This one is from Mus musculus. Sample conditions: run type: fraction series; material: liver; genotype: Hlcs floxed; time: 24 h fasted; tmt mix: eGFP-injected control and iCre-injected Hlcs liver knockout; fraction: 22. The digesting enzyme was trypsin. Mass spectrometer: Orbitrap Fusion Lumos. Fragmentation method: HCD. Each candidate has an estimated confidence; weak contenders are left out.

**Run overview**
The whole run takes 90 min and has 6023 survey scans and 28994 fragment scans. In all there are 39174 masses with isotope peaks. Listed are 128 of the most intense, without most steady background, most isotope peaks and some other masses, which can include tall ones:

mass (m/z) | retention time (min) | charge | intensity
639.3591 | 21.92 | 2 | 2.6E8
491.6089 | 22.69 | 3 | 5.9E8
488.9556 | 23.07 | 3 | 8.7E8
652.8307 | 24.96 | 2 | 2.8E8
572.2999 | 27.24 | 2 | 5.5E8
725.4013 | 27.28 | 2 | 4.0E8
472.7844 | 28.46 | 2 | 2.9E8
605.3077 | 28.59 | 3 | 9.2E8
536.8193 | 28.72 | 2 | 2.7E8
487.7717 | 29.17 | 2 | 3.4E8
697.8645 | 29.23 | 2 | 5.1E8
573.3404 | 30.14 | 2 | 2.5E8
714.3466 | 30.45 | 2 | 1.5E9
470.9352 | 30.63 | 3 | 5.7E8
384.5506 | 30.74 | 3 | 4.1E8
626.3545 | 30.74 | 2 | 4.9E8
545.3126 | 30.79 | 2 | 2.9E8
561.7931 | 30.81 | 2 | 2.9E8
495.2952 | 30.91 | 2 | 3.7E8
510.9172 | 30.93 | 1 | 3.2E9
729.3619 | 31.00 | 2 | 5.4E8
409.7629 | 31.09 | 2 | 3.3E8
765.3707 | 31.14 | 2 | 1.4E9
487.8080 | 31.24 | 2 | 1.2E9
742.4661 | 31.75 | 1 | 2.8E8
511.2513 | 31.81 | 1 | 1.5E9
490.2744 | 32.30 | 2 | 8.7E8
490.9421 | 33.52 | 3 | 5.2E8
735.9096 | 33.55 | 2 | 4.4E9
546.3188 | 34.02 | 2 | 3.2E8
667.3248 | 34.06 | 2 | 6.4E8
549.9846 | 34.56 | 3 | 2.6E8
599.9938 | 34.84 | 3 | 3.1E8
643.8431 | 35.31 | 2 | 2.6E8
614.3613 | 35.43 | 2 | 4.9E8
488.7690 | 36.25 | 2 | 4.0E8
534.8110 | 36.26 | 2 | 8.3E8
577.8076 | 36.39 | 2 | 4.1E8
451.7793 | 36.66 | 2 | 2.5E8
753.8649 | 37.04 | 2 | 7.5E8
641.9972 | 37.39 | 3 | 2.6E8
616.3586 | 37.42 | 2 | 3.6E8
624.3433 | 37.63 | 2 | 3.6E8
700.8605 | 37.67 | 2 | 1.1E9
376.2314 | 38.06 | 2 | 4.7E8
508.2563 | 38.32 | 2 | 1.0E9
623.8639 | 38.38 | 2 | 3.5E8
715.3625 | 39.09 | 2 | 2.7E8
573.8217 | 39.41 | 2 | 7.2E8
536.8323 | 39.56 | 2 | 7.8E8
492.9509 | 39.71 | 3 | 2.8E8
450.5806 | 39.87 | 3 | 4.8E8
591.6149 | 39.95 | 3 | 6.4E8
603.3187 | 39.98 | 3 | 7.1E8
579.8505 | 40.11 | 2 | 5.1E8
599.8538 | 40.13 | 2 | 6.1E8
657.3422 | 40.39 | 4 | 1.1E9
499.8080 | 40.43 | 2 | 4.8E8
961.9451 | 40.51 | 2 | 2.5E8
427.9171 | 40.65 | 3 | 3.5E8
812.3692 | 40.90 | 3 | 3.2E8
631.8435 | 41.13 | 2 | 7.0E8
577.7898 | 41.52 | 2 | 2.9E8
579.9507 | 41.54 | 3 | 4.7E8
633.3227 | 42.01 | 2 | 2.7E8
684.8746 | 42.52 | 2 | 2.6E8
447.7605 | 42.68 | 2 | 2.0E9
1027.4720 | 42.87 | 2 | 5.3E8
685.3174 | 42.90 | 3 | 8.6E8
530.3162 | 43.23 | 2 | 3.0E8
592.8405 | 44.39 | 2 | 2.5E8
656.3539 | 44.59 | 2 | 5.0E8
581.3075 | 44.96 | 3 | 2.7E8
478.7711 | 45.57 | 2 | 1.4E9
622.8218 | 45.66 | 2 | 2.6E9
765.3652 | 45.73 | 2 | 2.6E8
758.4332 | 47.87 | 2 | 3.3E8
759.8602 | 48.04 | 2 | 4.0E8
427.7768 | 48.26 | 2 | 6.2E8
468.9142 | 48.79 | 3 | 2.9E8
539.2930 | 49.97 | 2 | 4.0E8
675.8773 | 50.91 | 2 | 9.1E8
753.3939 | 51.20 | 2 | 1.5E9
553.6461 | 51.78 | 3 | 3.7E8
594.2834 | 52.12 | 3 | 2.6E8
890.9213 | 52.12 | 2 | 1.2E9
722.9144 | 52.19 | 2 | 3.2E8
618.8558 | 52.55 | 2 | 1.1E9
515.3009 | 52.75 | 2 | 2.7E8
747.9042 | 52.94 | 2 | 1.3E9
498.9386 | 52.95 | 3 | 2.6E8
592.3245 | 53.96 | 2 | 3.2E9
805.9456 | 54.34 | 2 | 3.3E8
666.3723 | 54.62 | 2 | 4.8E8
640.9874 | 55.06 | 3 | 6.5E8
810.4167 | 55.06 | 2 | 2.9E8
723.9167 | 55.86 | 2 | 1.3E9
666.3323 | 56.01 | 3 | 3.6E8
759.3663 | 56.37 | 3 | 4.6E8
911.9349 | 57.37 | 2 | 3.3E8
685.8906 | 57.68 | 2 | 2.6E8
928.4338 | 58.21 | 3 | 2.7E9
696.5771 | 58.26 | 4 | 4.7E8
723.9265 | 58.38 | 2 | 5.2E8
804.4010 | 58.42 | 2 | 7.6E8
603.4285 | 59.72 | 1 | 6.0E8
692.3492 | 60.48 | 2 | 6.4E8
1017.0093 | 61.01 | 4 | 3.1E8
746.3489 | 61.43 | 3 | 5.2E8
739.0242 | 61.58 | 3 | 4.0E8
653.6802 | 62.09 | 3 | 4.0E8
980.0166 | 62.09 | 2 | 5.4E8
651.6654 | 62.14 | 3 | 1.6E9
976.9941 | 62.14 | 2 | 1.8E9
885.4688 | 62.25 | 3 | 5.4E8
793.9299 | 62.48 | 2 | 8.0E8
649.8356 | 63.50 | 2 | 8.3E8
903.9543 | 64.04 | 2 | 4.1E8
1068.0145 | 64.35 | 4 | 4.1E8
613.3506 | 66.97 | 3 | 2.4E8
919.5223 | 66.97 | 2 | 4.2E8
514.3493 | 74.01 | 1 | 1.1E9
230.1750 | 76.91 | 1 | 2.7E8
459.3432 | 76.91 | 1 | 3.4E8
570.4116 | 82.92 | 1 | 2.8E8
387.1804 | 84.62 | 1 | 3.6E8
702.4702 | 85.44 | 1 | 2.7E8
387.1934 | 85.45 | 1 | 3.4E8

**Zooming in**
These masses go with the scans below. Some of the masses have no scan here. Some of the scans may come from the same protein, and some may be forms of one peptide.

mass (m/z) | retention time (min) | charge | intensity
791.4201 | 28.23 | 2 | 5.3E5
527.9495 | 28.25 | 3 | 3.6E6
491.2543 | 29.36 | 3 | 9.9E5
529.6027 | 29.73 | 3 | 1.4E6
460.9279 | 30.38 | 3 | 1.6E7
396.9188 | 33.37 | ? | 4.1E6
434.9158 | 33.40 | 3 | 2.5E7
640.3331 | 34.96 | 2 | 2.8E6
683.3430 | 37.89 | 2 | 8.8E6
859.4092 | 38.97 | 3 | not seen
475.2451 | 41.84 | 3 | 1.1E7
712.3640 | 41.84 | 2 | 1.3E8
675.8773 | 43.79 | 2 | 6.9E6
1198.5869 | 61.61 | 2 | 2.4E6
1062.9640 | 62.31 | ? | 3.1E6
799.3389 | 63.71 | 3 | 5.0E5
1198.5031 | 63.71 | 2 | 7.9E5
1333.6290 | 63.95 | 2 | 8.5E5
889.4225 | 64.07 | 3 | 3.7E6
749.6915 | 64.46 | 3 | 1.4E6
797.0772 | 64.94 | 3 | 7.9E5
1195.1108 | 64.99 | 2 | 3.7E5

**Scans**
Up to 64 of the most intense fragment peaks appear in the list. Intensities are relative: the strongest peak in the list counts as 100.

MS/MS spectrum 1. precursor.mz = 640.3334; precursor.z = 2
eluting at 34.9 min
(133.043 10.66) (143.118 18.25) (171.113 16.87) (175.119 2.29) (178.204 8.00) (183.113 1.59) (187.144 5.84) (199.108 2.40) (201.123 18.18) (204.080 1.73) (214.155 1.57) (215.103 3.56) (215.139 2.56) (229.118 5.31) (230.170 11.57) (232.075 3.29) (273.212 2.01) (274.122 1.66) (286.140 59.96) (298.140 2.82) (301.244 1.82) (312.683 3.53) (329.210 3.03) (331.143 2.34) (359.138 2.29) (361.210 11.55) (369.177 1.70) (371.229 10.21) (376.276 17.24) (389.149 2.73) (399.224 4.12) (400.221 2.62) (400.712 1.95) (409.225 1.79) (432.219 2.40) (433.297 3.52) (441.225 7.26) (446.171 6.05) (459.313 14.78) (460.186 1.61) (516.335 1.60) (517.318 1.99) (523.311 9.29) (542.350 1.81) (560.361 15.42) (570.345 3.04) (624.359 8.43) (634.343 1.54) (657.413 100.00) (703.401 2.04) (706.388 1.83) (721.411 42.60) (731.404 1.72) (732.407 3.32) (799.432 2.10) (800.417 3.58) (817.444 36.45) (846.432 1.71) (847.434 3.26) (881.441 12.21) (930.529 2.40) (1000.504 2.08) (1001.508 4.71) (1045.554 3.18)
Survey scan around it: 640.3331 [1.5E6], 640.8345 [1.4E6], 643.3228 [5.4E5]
Assignments: Imm-C(cam) = 133.043, a(2) = 143.118, b(2) = 171.113, whole tag = 230.170, b(3) = 286.140, y(4)-CH4SO²⁺ = 329.210, int C(+57.02)PT = 359.138, y(4)²⁺ = 361.210, a(4) = 371.229, y(1) = 376.276, int DIC(+57.02) = 389.149, b(4) = 399.224, y(5)-CH4SO²⁺ = 409.225, y(5)-H2O²⁺ = 432.219, y(5)²⁺ = 441.225, y(2)-CH4SO = 459.313, y(2) = 523.311, y(3)-CH4SO = 560.361, y(3) = 624.359, y(4)-CH4SO = 657.413, y(4)-H2O = 703.401, y(4) = 721.411, y(5)-CH4SO = 817.444, y(5) = 881.441, y(6)-CH4SO = 930.529, y(7)-CH4SO = 1045.554
Match: AVDIC(+57.02)PTM(+15.99)K(+229.16)
Conf.: secure
Protein: Complement C5 (C5, P06684)

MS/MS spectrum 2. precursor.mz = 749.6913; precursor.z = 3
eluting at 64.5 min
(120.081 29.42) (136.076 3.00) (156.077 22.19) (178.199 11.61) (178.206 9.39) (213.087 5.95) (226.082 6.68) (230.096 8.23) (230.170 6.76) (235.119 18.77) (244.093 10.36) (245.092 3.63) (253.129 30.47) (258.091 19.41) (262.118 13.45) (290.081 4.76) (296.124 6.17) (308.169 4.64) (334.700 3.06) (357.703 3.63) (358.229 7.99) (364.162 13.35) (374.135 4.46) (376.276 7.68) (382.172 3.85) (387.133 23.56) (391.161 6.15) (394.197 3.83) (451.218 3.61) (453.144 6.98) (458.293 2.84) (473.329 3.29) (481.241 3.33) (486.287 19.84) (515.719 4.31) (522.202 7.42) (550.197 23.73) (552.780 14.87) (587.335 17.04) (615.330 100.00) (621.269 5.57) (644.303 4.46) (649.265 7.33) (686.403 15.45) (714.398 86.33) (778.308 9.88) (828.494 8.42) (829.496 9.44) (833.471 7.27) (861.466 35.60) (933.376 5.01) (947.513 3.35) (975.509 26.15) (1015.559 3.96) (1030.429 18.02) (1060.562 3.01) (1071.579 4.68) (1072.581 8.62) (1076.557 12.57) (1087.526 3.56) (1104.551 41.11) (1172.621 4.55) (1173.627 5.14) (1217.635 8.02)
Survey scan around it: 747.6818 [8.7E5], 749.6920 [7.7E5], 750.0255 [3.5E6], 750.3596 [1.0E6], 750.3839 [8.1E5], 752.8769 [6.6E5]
Assignments: Imm-F = 120.081, Imm-Y = 136.076, y(1) = 156.077, int NE-H2O = 226.082, int PC(+57.02)-CO = 230.096, whole tag = 230.170, y(2)-H2O = 235.119, int NE = 244.093, y(2) = 253.129, int PC(+57.02) = 258.091, int FN = 262.118, int C(+57.02)E = 290.081, b(2) = 358.229, y(3)-H2O = 364.162, y(3) = 382.172, int PC(+57.02)E = 387.133, int FNE = 391.161, int C(+57.02)EY = 453.144, a(3) = 458.293, y(4) = 481.241, b(3) = 486.287, y(8)²⁺ = 515.719, int PC(+57.02)EY = 550.197, a(4) = 587.335, b(4) = 615.330, y(5) = 644.303, int PC(+57.02)EYV = 649.265, a(5) = 686.403, b(5) = 714.398, int PC(+57.02)EYVE = 778.308, a(6) = 833.471, b(6) = 861.466, y(7) = 933.376, a(7) = 947.513, b(7) = 975.509, y(8) = 1030.429, a(8) = 1076.557, b(8)-NH3 = 1087.526, b(8) = 1104.551, b(9) = 1217.635
Match: (+229.16)-GAQEVFNELPC(+57.02)EYVEPH
Conf.: secure
Protein: Alpha-aminoadipic semialdehyde synthase, mitochondrial (Aass, Q99K67)

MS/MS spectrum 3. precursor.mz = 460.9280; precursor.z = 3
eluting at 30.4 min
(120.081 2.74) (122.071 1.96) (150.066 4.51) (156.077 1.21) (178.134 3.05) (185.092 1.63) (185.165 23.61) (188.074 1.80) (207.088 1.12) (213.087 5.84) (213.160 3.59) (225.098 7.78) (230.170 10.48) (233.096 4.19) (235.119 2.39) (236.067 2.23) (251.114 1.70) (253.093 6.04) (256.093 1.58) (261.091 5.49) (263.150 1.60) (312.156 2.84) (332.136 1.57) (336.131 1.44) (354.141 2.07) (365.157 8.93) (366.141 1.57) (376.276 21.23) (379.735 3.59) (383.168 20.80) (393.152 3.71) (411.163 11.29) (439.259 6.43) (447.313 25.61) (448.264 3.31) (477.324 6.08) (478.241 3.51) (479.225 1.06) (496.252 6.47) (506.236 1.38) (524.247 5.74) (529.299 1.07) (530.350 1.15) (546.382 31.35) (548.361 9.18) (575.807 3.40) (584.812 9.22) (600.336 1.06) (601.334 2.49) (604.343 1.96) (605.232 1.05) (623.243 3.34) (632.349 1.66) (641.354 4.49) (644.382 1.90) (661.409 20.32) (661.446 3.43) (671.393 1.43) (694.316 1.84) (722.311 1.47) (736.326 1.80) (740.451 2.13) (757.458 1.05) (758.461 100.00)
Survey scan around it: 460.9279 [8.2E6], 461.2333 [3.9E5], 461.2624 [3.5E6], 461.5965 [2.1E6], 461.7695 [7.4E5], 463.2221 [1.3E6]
Assignments: int PD-CO = 185.092, a(2) = 185.165, int PD = 213.087, b(2) = 213.160, int DH-CO = 225.098, whole tag = 230.170, int HP = 235.119, int DH = 253.093, int PDV = 312.156, int TDH-H2O = 336.131, int TDH = 354.141, y(1) = 376.276, y(5)²⁺ = 379.735, int GTDH = 411.163, y(6)-H2O²⁺ = 439.259, y(2) = 447.313, y(6)²⁺ = 448.264, y(3) = 546.382, y(9)-H2O²⁺ = 575.807, y(9)²⁺ = 584.812, y(10)-H2O²⁺ = 632.349, y(10)²⁺ = 641.354, y(4)-NH3 = 644.382, y(4) = 661.409, y(5)-H2O = 740.451, y(5) = 758.461
Match: VLGTDHPDVAK(+229.16)
Conf.: secure
Protein: Kinesin light chain 4 (Klc4, Q9DBS5)

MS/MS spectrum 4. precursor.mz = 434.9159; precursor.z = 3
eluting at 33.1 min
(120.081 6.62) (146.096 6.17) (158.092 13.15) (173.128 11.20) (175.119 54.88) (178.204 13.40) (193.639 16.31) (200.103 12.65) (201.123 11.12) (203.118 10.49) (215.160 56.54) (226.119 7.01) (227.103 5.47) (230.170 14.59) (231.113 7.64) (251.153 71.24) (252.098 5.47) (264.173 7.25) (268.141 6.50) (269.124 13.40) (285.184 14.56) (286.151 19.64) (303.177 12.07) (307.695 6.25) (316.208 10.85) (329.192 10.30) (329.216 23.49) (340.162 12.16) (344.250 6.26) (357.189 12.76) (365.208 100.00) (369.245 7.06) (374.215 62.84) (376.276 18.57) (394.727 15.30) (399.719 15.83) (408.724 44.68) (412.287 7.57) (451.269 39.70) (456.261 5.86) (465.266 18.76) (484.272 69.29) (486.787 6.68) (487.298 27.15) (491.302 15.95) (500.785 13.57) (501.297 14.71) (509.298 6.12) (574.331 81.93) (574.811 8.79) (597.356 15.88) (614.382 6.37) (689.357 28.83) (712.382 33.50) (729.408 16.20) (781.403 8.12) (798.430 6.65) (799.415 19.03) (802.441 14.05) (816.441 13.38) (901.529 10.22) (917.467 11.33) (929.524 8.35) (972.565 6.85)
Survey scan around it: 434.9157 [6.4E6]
Assignments: y(1)-NH3 = 158.092, int SL-CO = 173.128, y(1) = 175.119, b(1)²⁺ = 193.639, int AQ = 200.103, int SL = 201.123, whole tag = 230.170, b(2)²⁺ = 251.153, y(2)-NH3 = 286.151, y(2) = 303.177, b(3)²⁺ = 307.695, y(3)-NH3 = 357.189, b(4)²⁺ = 365.208, y(3) = 374.215, b(5)-H2O²⁺ = 399.719, b(5)²⁺ = 408.724, b(6)-H2O²⁺ = 456.261, b(6)²⁺ = 465.266, b(2)-NH3 = 484.272, y(4) = 487.298, b(7)²⁺ = 500.785, b(2) = 501.297, y(5) = 574.331, b(3)-NH3 = 597.356, b(3) = 614.382, y(6) = 689.357, b(4)-NH3 = 712.382, b(4) = 729.408, b(5)-H2O = 798.430, b(5)-NH3 = 799.415, y(7) = 802.441, b(5) = 816.441, a(6) = 901.529, y(8) = 917.467, b(6) = 929.524
Match: (+229.16)-RDIDSLAQR
Conf.: secure
Protein: Protein ERGIC-53 (Lman1, Q9D0F3)

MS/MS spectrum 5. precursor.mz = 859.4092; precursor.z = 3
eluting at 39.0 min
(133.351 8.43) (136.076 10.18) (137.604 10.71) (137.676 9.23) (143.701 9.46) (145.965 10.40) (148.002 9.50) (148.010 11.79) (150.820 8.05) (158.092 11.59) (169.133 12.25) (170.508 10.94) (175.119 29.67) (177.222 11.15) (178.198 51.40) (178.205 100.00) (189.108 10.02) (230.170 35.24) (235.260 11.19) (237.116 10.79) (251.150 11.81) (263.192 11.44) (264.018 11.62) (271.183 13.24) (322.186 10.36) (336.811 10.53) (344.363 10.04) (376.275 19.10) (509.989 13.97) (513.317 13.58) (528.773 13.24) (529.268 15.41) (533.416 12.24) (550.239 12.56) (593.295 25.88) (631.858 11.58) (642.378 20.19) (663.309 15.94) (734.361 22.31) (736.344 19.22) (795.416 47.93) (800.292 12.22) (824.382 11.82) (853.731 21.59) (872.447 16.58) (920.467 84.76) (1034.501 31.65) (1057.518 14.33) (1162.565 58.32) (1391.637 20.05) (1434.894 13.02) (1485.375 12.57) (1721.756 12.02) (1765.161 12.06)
Assignments: Imm-Y = 136.076, y(1)-NH3 = 158.092, y(1) = 175.119, whole tag = 230.170, b(7)²⁺ = 529.268, y(4) = 550.239, b(8)²⁺ = 593.295, b(4) = 642.378, y(6) = 734.361, b(11)²⁺ = 736.344, precursor-NH3³⁺ = 853.731, b(6) = 920.467, y(9) = 1034.501, b(7) = 1057.518, y(11) = 1162.565, y(13) = 1391.637
Match: (+229.16)-GQINYDHQNDGATQALASC(+57.02)QR
Conf.: secure
Protein: Protein ERGIC-53 (Lman1, Q9D0F3)

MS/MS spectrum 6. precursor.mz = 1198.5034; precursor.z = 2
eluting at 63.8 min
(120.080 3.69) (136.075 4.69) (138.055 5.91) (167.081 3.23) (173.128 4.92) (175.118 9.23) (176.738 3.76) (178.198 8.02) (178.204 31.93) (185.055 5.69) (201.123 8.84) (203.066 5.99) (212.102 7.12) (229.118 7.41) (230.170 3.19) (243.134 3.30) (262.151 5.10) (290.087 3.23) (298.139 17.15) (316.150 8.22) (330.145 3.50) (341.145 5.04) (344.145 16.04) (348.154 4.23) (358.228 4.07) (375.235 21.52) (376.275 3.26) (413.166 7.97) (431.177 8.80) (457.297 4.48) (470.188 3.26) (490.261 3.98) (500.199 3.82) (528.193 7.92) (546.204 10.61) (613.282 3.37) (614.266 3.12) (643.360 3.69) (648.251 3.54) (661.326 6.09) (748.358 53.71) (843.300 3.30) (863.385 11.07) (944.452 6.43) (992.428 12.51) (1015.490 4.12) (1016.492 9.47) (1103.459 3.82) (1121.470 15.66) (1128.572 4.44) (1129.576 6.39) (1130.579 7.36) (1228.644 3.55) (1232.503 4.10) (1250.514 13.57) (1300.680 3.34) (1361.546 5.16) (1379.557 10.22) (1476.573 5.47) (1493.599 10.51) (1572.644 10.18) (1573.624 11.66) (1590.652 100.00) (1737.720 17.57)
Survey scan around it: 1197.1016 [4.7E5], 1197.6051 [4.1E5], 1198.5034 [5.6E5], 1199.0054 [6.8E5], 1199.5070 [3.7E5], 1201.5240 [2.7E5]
Assignments: Imm-F = 120.080, int SL-CO = 173.128, y(1) = 175.118, b(2)-H2O = 185.055, int SL = 201.123, b(2) = 203.066, int PN = 212.102, int LD = 229.118, y(2) = 262.151, b(3)-H2O = 298.139, b(3) = 316.150, int PNE = 341.145, int LDD = 344.145, y(3) = 375.235, b(4)-H2O = 413.166, b(4) = 431.177, int PNEE = 470.188, y(4) = 490.261, b(5)-H2O = 528.193, b(5) = 546.204, y(6) = 661.326, y(7) = 748.358, y(8) = 863.385, y(9) = 992.428, y(10)-H2O = 1103.459, y(10) = 1121.470, y(11)-H2O = 1232.503, y(11) = 1250.514, y(12)-H2O = 1361.546, y(12) = 1379.557, y(13)-NH3 = 1476.573, y(13) = 1493.599, y(14)-H2O = 1572.644, y(14)-NH3 = 1573.624, y(14) = 1590.652, y(15) = 1737.720
Match: DSLDDLFPNEEEEDSGNDLSR
Conf.: secure
Protein: Kinesin light chain 4 (Klc4, Q9DBS5)

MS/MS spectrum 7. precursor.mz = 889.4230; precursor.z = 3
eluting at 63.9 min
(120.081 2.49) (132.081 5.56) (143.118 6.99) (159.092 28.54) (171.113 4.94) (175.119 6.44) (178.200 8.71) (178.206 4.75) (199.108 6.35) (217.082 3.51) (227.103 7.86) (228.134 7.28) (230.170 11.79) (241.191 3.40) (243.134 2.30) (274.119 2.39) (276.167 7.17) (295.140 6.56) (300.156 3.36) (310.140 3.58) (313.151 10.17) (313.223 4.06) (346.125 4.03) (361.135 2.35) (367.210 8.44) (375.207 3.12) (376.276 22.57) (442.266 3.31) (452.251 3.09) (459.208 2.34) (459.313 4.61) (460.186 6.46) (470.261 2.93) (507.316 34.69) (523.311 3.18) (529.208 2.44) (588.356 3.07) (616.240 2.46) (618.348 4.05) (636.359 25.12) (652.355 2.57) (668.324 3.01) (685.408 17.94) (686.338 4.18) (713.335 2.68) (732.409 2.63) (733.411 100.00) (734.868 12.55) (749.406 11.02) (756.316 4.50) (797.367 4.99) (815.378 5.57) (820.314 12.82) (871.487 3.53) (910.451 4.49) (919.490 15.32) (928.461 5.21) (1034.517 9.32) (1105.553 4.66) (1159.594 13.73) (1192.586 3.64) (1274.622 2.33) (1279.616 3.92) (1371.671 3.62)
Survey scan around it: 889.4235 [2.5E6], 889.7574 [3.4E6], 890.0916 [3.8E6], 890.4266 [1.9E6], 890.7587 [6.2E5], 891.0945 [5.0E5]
Assignments: a(2) = 143.118, Imm-W = 159.092, b(2) = 171.113, int PE-CO = 199.108, int ES = 217.082, int PE = 227.103, b(3) = 228.134, whole tag = 230.170, int LE = 243.134, int PSQ-H2O = 295.140, int GLE = 300.156, int PSQ = 313.151, int ESE = 346.125, int SSAD = 361.135, y(4)²⁺ = 367.210, y(1) = 376.276, a(5) = 442.266, b(5)-H2O = 452.251, int LESE = 459.208, int PSQM(+15.99) = 460.186, b(5) = 470.261, y(2) = 507.316, y(3)-H2O = 618.348, y(3) = 636.359, b(7)-H2O = 668.324, b(7) = 686.338, y(4) = 733.411, b(8)-H2O = 797.367, b(8) = 815.378, b(9)-H2O = 910.451, y(5) = 919.490, b(9) = 928.461, y(6) = 1034.517, y(7) = 1105.553, y(8) = 1192.586, y(9) = 1279.616
Match: GLGLESEELPSQM(+15.99)SSADWPEMK(+229.16)
Conf.: probable
Protein: Alpha-methylacyl-CoA racemase (Amacr, O09174)

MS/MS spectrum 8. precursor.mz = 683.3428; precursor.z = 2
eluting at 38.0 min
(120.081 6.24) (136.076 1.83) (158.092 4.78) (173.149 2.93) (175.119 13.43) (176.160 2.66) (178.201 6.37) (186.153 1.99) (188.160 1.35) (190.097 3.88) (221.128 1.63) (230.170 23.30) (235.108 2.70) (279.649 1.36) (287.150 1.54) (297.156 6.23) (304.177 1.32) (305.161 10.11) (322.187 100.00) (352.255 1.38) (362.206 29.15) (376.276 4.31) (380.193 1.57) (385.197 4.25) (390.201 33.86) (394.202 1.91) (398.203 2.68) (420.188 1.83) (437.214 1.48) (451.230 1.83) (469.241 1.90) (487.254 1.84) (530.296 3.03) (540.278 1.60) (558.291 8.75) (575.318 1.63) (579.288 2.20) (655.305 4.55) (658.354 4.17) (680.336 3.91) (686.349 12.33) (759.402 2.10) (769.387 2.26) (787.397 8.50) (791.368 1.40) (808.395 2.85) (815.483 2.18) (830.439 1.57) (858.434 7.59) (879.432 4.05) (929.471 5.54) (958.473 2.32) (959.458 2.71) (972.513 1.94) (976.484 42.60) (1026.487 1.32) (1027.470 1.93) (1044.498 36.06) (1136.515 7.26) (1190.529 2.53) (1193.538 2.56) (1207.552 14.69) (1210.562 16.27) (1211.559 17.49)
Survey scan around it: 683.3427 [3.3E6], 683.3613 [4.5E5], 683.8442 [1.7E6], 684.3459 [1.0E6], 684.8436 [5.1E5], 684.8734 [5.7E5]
Assignments: Imm-F = 120.081, y(1)-NH3 = 158.092, y(1) = 175.119, whole tag = 230.170, int PAQ = 297.156, y(2)-H2O = 304.177, y(2)-NH3 = 305.161, y(2) = 322.187, a(1) = 362.206, b(1) = 390.201, int PAQT = 398.203, y(3)-NH3 = 420.188, y(3) = 437.214, b(2)-H2O = 469.241, b(2) = 487.254, a(3) = 530.296, b(3)-H2O = 540.278, b(3) = 558.291, y(5) = 579.288, a(4) = 658.354, y(6) = 680.336, b(4) = 686.349, a(5) = 759.402, b(5)-H2O = 769.387, b(5) = 787.397, y(7)-NH3 = 791.368, y(7) = 808.395, a(6) = 830.439, b(6) = 858.434, y(8) = 879.432, b(7) = 929.471, y(9)-H2O = 958.473, y(9)-NH3 = 959.458, y(9) = 976.484, b(8)-H2O = 1026.487, b(8)-NH3 = 1027.470, b(8) = 1044.498
Match: (+229.16)-C(+57.02)PAQTAADFR
Conf.: secure
Protein: Peroxisomal acyl-coenzyme A oxidase 2 (Acox2, Q9QXD1)

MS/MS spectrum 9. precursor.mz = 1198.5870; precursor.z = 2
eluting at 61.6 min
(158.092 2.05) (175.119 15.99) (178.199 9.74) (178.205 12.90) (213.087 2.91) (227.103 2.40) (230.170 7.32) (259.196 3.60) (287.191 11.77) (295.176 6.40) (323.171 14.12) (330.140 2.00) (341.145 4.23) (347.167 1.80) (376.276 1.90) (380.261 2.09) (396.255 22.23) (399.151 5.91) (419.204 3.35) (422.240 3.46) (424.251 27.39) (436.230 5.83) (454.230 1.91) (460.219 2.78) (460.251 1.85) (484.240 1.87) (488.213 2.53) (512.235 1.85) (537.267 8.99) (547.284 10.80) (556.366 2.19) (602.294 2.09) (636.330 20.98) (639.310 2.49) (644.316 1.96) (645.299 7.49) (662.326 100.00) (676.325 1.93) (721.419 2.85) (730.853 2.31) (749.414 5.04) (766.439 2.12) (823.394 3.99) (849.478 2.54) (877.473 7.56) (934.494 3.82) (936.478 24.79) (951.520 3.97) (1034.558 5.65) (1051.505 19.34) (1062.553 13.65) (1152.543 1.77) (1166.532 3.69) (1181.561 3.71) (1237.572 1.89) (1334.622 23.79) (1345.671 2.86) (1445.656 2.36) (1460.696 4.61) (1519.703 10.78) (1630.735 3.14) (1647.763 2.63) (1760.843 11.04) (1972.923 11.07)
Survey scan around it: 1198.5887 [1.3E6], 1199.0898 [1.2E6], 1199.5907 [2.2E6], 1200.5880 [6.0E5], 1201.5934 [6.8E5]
Assignments: y(1)-NH3 = 158.092, y(1) = 175.119, int PD = 213.087, whole tag = 230.170, a(1) = 259.196, b(1) = 287.191, y(3)-NH3 = 330.140, y(3) = 347.167, a(2) = 396.255, int PADD = 399.151, b(2) = 424.251, int PDLQ = 454.230, y(4) = 460.251, int PADDI = 512.235, y(5) = 547.284, b(4) = 636.330, int PDLQGQ = 639.310, y(6) = 676.325, a(5) = 721.419, b(12)²⁺ = 730.853, b(5) = 749.414, y(7) = 823.394, a(6) = 849.478, b(6) = 877.473, b(7) = 934.494, y(8) = 936.478, a(8) = 1034.558, y(9) = 1051.505, b(8) = 1062.553, y(10) = 1166.532, y(11) = 1237.572, y(12) = 1334.622, b(11) = 1345.671, y(13)-NH3 = 1445.656, b(12) = 1460.696, y(14) = 1519.703, y(15)-NH3 = 1630.735, y(15) = 1647.763, y(16) = 1760.843, y(18) = 1972.923
Match: (+229.16)-GHPDLQGQPADDIFESIGDR
Conf.: secure
Protein: Protein ERGIC-53 (Lman1, Q9D0F3)

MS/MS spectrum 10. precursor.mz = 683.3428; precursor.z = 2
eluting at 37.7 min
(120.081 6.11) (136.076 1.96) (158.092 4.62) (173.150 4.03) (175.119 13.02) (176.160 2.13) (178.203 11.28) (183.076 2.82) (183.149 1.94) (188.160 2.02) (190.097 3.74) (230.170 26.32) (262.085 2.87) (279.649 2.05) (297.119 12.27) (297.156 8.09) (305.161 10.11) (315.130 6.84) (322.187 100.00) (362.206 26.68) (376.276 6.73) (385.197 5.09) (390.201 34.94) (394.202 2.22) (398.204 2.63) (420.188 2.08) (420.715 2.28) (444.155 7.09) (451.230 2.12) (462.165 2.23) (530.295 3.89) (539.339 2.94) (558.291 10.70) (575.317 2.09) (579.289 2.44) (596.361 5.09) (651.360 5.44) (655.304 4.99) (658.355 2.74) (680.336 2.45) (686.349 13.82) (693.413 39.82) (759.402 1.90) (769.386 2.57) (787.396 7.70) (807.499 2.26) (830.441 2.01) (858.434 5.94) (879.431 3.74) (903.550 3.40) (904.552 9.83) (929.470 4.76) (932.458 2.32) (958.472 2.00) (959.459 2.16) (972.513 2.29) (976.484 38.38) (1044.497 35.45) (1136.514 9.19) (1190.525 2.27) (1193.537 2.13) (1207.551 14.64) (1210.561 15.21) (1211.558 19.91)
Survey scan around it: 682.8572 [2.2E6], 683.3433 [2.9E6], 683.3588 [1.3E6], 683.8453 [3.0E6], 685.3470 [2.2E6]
The same precursor as scan 8 and at about the same time. Recurring here: that scan's b(7), b(8), y(1), y(2), y(5), y(6), y(8) and y(9).
Assignments: Imm-F = 120.081, y(1)-NH3 = 158.092, y(1) = 175.119, whole tag = 230.170, int PAQ = 297.156, y(2)-NH3 = 305.161, y(2) = 322.187, a(1) = 362.206, b(1) = 390.201, int PAQT = 398.204, y(3)-NH3 = 420.188, a(3) = 530.295, b(3) = 558.291, y(5) = 579.289, a(4) = 658.355, y(6) = 680.336, b(4) = 686.349, a(5) = 759.402, b(5)-H2O = 769.386, b(5) = 787.396, a(6) = 830.441, b(6) = 858.434, y(8) = 879.431, b(7) = 929.470, y(9)-H2O = 958.472, y(9)-NH3 = 959.459, y(9) = 976.484, b(8) = 1044.497
Match: (+229.16)-C(+57.02)PAQTAADFR
Conf.: secure
Protein: Peroxisomal acyl-coenzyme A oxidase 2 (Acox2, Q9QXD1)

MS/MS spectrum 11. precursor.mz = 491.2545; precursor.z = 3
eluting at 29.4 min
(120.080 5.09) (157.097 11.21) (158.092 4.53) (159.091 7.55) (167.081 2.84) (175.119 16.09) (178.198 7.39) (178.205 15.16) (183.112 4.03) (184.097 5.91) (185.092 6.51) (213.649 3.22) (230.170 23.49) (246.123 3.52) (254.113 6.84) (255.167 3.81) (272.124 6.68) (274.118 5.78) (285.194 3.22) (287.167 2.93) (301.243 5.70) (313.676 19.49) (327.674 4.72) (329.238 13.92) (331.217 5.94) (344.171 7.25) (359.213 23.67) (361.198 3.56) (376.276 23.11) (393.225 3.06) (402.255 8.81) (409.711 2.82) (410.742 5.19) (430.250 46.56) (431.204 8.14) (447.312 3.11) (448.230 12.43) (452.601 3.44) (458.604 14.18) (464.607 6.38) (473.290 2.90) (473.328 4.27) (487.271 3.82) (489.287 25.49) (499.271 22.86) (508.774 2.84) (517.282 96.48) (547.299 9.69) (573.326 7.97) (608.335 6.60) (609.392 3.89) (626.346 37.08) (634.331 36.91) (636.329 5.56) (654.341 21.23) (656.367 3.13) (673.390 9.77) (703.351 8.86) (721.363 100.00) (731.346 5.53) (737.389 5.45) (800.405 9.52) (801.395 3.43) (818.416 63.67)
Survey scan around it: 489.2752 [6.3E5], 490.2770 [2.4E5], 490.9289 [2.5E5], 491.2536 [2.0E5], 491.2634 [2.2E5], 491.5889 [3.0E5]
Assignments: int PS-CO = 157.097, y(1)-NH3 = 158.092, Imm-W = 159.091, int PS-H2O = 167.081, y(1) = 175.119, int PS = 185.092, whole tag = 230.170, int SW-CO = 246.123, int PSS-H2O = 254.113, int PSS = 272.124, int SW = 274.118, b(4)²⁺ = 327.674, a(1) = 331.217, y(2)-NH3 = 344.171, b(1) = 359.213, y(2) = 361.198, a(2) = 402.255, y(7)²⁺ = 409.711, b(2) = 430.250, y(3)-NH3 = 431.204, y(3) = 448.230, a(3) = 489.287, b(3)-H2O = 499.271, b(3) = 517.282, y(4) = 547.299, a(4) = 626.346, y(5) = 634.331, b(4)-H2O = 636.329, b(4) = 654.341, y(6)-H2O = 703.351, y(6) = 721.363, y(7)-H2O = 800.405, y(7)-NH3 = 801.395, y(7) = 818.416
Match: (+229.16)-EASHPSSVSWR
Conf.: secure
Protein: Speckle targeted PIP5K1A-regulated poly(A) polymerase (Tut1, Q8R3F9)

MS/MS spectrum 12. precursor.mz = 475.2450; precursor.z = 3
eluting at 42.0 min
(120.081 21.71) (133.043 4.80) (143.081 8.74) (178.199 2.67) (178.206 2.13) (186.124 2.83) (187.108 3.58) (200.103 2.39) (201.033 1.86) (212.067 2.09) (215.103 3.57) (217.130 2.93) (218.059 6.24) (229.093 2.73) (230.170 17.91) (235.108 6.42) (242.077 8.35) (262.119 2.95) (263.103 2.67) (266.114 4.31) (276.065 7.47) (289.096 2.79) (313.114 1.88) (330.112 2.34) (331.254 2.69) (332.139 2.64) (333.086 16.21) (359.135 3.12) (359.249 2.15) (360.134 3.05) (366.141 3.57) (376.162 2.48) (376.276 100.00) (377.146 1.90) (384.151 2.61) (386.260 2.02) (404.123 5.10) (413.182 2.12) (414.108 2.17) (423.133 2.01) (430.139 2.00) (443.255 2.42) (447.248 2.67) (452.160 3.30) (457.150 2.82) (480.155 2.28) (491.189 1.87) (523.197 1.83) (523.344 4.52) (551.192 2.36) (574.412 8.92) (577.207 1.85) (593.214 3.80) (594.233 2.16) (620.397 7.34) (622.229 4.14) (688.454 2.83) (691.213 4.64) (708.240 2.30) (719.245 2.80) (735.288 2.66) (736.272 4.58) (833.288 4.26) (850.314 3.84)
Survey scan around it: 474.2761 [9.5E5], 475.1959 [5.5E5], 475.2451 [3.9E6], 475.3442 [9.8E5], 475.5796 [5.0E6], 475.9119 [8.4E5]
Assignments: Imm-F = 120.081, Imm-C(cam) = 133.043, b(2) = 143.081, b(3) = 200.103, int GC(+57.02) = 218.059, int NN = 229.093, whole tag = 230.170, int DF-CO = 235.108, int FN = 262.119, int DF = 263.103, int C(+57.02)D = 276.065, int AGC(+57.02) = 289.096, a(4) = 332.139, int GC(+57.02)D = 333.086, y(1)-NH3 = 359.249, b(4) = 360.134, int FNN = 376.162, y(1) = 376.276, int DFN = 377.146, int AGC(+57.02)D = 404.123, int C(+57.02)DF = 423.133, b(5)-H2O = 457.150, int GC(+57.02)DF = 480.155, int DFNN = 491.189, y(3) = 574.412, a(6) = 594.233, b(6) = 622.229, y(4) = 688.454, b(7)-NH3 = 719.245, b(7) = 736.272, b(8)-NH3 = 833.288, b(8) = 850.314
Match: AAGC(+57.02)DFNNVVK(+229.16)
Conf.: secure
Protein: 2-iminobutanoate/2-iminopropanoate deaminase (Rida, P52760)

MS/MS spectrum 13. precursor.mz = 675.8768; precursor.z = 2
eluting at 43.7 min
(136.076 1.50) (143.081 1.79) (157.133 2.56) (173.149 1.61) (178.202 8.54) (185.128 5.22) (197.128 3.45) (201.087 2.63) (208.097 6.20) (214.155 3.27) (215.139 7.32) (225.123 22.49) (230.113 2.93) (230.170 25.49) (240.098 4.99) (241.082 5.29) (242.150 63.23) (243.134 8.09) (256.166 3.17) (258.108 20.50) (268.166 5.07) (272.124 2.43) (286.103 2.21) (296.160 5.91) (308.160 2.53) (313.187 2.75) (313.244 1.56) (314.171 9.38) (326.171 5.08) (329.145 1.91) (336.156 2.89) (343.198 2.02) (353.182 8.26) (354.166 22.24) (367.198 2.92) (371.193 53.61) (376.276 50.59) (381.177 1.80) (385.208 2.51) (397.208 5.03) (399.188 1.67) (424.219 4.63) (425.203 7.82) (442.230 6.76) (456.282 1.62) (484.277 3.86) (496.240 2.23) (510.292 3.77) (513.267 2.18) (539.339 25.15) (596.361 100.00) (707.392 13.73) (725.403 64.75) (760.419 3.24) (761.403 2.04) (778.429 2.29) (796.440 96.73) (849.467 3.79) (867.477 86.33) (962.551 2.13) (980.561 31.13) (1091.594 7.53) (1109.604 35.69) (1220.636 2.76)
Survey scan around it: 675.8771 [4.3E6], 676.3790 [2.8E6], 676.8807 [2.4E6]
Assignments: Imm-Y = 136.076, int AA = 143.081, int LA-CO = 157.133, int LA = 185.128, int AE = 201.087, a(2) = 214.155, int EL-CO = 215.139, b(2)-NH3 = 225.123, int QE-CO = 230.113, whole tag = 230.170, int QE-H2O = 240.098, b(2) = 242.150, int EL = 243.134, int LAA = 256.166, int QE = 258.108, int AAE = 272.124, int ELA-H2O = 296.160, int ELA = 314.171, int AAEG = 329.145, a(3) = 343.198, b(3)-H2O = 353.182, b(3)-NH3 = 354.166, b(3) = 371.193, y(1) = 376.276, int ELAA = 385.208, int QELA = 442.230, a(4) = 456.282, b(4) = 484.277, y(2) = 539.339, y(3) = 596.361, y(4)-H2O = 707.392, y(4) = 725.403, y(5)-H2O = 778.429, y(5) = 796.440, y(6)-H2O = 849.467, y(6) = 867.477, y(7)-H2O = 962.551, y(7) = 980.561, y(8)-H2O = 1091.594, y(8) = 1109.604, y(9)-NH3 = 1220.636
Match: LQELAAEGYK(+229.16)
Conf.: secure
Protein: Bifunctional polynucleotide phosphatase/kinase (Pnkp, Q9JLV6)

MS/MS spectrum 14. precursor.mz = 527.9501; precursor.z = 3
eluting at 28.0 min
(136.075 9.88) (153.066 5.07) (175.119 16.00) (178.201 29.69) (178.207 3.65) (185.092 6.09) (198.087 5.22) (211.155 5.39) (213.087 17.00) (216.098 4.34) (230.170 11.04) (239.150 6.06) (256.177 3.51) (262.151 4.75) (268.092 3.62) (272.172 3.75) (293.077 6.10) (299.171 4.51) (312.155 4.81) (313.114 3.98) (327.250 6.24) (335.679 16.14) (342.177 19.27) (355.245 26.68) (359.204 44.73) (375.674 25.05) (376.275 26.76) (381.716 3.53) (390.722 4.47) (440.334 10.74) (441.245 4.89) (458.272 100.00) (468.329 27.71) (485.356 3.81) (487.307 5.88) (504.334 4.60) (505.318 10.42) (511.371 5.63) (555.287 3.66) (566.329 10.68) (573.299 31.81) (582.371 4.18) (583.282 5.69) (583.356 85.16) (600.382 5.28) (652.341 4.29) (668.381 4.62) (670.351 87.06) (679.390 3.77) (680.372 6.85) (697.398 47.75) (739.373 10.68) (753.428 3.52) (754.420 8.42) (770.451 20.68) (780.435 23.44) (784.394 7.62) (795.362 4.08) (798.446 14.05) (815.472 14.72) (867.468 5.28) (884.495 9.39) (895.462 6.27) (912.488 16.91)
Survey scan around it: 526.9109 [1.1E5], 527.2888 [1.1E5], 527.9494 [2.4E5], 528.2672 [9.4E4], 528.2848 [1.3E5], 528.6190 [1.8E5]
Assignments: y(1) = 175.119, int PS = 185.092, int NT-H2O = 198.087, int PD = 213.087, int NT = 216.098, b(2)-NH3 = 239.150, b(2) = 256.177, y(2) = 262.151, int PDV = 312.155, a(3) = 327.250, y(6)²⁺ = 335.679, y(3)-NH3 = 342.177, b(3) = 355.245, y(3) = 359.204, b(7)-H2O²⁺ = 390.722, a(4) = 440.334, y(4)-NH3 = 441.245, y(4) = 458.272, b(4) = 468.329, y(5)-H2O = 555.287, b(5)-NH3 = 566.329, y(5) = 573.299, b(5) = 583.356, y(6)-H2O = 652.341, y(6) = 670.351, b(6)-H2O = 679.390, b(6)-NH3 = 680.372, b(6) = 697.398, a(7) = 770.451, b(7)-H2O = 780.435, y(7) = 784.394, b(7) = 798.446, a(8) = 884.495, b(8)-NH3 = 895.462, b(8) = 912.488
Match: RVVIDNTNPDVPSR
Conf.: secure
Protein: Bifunctional polynucleotide phosphatase/kinase (Pnkp, Q9JLV6)

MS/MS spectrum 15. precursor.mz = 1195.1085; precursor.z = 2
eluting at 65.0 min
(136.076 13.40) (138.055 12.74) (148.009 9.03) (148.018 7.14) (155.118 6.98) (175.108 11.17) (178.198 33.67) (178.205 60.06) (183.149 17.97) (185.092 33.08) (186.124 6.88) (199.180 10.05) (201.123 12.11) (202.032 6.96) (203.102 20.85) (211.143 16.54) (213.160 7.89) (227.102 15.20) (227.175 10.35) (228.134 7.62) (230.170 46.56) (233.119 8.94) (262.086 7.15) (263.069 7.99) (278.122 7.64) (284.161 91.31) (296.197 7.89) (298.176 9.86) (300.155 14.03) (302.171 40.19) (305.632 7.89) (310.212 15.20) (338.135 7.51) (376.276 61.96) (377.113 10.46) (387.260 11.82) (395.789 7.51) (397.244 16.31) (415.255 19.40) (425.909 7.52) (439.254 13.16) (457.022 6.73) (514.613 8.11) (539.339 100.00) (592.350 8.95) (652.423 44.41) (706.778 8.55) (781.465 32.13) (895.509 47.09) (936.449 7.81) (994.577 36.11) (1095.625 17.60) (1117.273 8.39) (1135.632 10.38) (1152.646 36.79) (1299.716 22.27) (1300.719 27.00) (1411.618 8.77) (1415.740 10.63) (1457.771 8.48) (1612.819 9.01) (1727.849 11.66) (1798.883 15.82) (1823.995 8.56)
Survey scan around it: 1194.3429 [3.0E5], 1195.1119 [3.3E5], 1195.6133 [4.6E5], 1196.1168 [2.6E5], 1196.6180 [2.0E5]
Assignments: Imm-Y = 136.076, a(2) = 175.108, b(2)-H2O = 185.092, int LL-CO = 199.180, int TV = 201.123, b(2) = 203.102, int VL = 213.160, int LL = 227.175, whole tag = 230.170, int M(+15.99)N = 262.086, int DM(+15.99) = 263.069, b(3)-H2O = 284.161, int LAD = 300.155, b(3) = 302.171, y(1) = 376.276, int DM(+15.99)N = 377.113, a(4) = 387.260, b(4)-H2O = 397.244, b(4) = 415.255, y(2) = 539.339, y(3) = 652.423, y(4) = 781.465, y(5) = 895.509, y(6) = 994.577, y(7) = 1095.625, y(8) = 1152.646, y(9) = 1299.716, y(9) iso1 = 1300.719
Match: TTVLLADM(+15.99)NDFGTVNEIYK(+229.16)
Conf.: secure
Protein: 2-iminobutanoate/2-iminopropanoate deaminase (Rida, P52760)

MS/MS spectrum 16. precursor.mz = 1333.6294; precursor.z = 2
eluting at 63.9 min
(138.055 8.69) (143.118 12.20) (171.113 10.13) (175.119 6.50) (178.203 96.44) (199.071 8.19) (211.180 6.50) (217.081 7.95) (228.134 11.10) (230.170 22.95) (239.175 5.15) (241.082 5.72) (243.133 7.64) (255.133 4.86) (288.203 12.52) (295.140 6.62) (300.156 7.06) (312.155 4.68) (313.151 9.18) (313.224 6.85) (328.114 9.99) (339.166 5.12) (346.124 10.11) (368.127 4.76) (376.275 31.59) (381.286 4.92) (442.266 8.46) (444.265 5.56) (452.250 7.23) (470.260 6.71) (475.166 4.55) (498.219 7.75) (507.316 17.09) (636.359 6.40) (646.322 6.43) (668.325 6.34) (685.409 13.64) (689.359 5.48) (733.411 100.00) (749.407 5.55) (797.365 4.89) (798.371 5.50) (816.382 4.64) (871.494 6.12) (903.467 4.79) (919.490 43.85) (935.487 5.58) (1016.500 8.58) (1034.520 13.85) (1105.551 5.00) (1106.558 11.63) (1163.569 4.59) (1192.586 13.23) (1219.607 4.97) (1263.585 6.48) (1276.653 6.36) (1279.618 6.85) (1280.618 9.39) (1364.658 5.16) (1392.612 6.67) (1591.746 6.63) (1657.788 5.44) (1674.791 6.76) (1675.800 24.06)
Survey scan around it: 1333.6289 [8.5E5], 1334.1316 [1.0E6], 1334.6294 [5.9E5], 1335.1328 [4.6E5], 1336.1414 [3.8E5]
Same neutral mass as scan 7, at another charge and at about the same time. Shared peaks include scan 7's y(2), y(3), y(4), y(5), y(6), y(7), y(8) and y(9).
Assignments: a(2) = 143.118, b(2) = 171.113, int ES-H2O = 199.071, int ES = 217.081, b(3) = 228.134, whole tag = 230.170, int LE = 243.133, int PSQ-H2O = 295.140, int GLE = 300.156, int PSQ = 313.151, int ESE-H2O = 328.114, int ESE = 346.124, y(1) = 376.275, a(5) = 442.266, b(5)-H2O = 452.250, b(5) = 470.260, int ESEE = 475.166, y(2) = 507.316, y(3) = 636.359, b(7)-H2O = 668.325, y(4) = 733.411, b(8)-H2O = 797.365, y(5) = 919.490, y(6)-H2O = 1016.500, y(6) = 1034.520, y(7) = 1105.551, y(8) = 1192.586, y(9) = 1279.618, y(9) iso1 = 1280.618, y(13)-CH4SO = 1674.791
Match: GLGLESEELPSQM(+15.99)SSADWPEMK(+229.16)
Conf.: probable
Protein: Alpha-methylacyl-CoA racemase (Amacr, O09174)

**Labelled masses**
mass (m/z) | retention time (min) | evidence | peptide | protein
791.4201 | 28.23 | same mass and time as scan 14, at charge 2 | RVVIDNTNPDVPSR | Pnkp
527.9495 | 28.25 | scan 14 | RVVIDNTNPDVPSR | Pnkp
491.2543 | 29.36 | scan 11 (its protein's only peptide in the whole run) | (+229.16)-EASHPSSVSWR | Tut1 (rests on one peptide)
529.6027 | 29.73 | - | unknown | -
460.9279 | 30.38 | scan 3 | VLGTDHPDVAK(+229.16) | Klc4
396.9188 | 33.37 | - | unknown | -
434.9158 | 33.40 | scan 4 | (+229.16)-RDIDSLAQR | Lman1
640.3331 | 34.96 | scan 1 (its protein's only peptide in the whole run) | AVDIC(+57.02)PTM(+15.99)K(+229.16) | C5 (rests on one peptide)
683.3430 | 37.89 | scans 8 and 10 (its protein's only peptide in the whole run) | (+229.16)-C(+57.02)PAQTAADFR | Acox2 (rests on one peptide)
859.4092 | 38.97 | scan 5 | (+229.16)-GQINYDHQNDGATQALASC(+57.02)QR | Lman1
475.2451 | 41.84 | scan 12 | AAGC(+57.02)DFNNVVK(+229.16) | Rida
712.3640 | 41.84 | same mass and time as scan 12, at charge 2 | AAGC(+57.02)DFNNVVK(+229.16) | Rida
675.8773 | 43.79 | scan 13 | LQELAAEGYK(+229.16) | Pnkp
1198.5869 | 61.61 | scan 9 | (+229.16)-GHPDLQGQPADDIFESIGDR | Lman1
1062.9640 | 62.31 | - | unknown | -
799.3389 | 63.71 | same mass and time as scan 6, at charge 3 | DSLDDLFPNEEEEDSGNDLSR | Klc4
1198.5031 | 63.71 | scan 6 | DSLDDLFPNEEEEDSGNDLSR | Klc4
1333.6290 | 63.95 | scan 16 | GLGLESEELPSQM(+15.99)SSADWPEMK(+229.16) | Amacr
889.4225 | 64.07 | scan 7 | GLGLESEELPSQM(+15.99)SSADWPEMK(+229.16) | Amacr
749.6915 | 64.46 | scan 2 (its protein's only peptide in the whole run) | (+229.16)-GAQEVFNELPC(+57.02)EYVEPH | Aass (rests on one peptide)
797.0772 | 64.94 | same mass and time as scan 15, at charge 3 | TTVLLADM(+15.99)NDFGTVNEIYK(+229.16) | Rida
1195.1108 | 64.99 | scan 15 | TTVLLADM(+15.99)NDFGTVNEIYK(+229.16) | Rida

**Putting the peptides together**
- Scans 3 and 6: 2 peptides of Kinesin light chain 4 (Klc4, Q9DBS5). These scans cover residues 173-193 and 328-338 of its 619 residues.
- Scans 4, 5 and 9: 3 peptides of Protein ERGIC-53 (Lman1, Q9D0F3). These scans cover residues 180-200, 318-337 and 455-463 of its 517 residues.
- Scans 12 and 15: 2 peptides of 2-iminobutanoate/2-iminopropanoate deaminase (Rida, P52760). These scans cover residues 68-97 of its 135 residues.
- Scans 13 and 14: 2 peptides of Bifunctional polynucleotide phosphatase/kinase (Pnkp, Q9JLV6). These scans cover residues 202-211 and 417-430 of its 522 residues.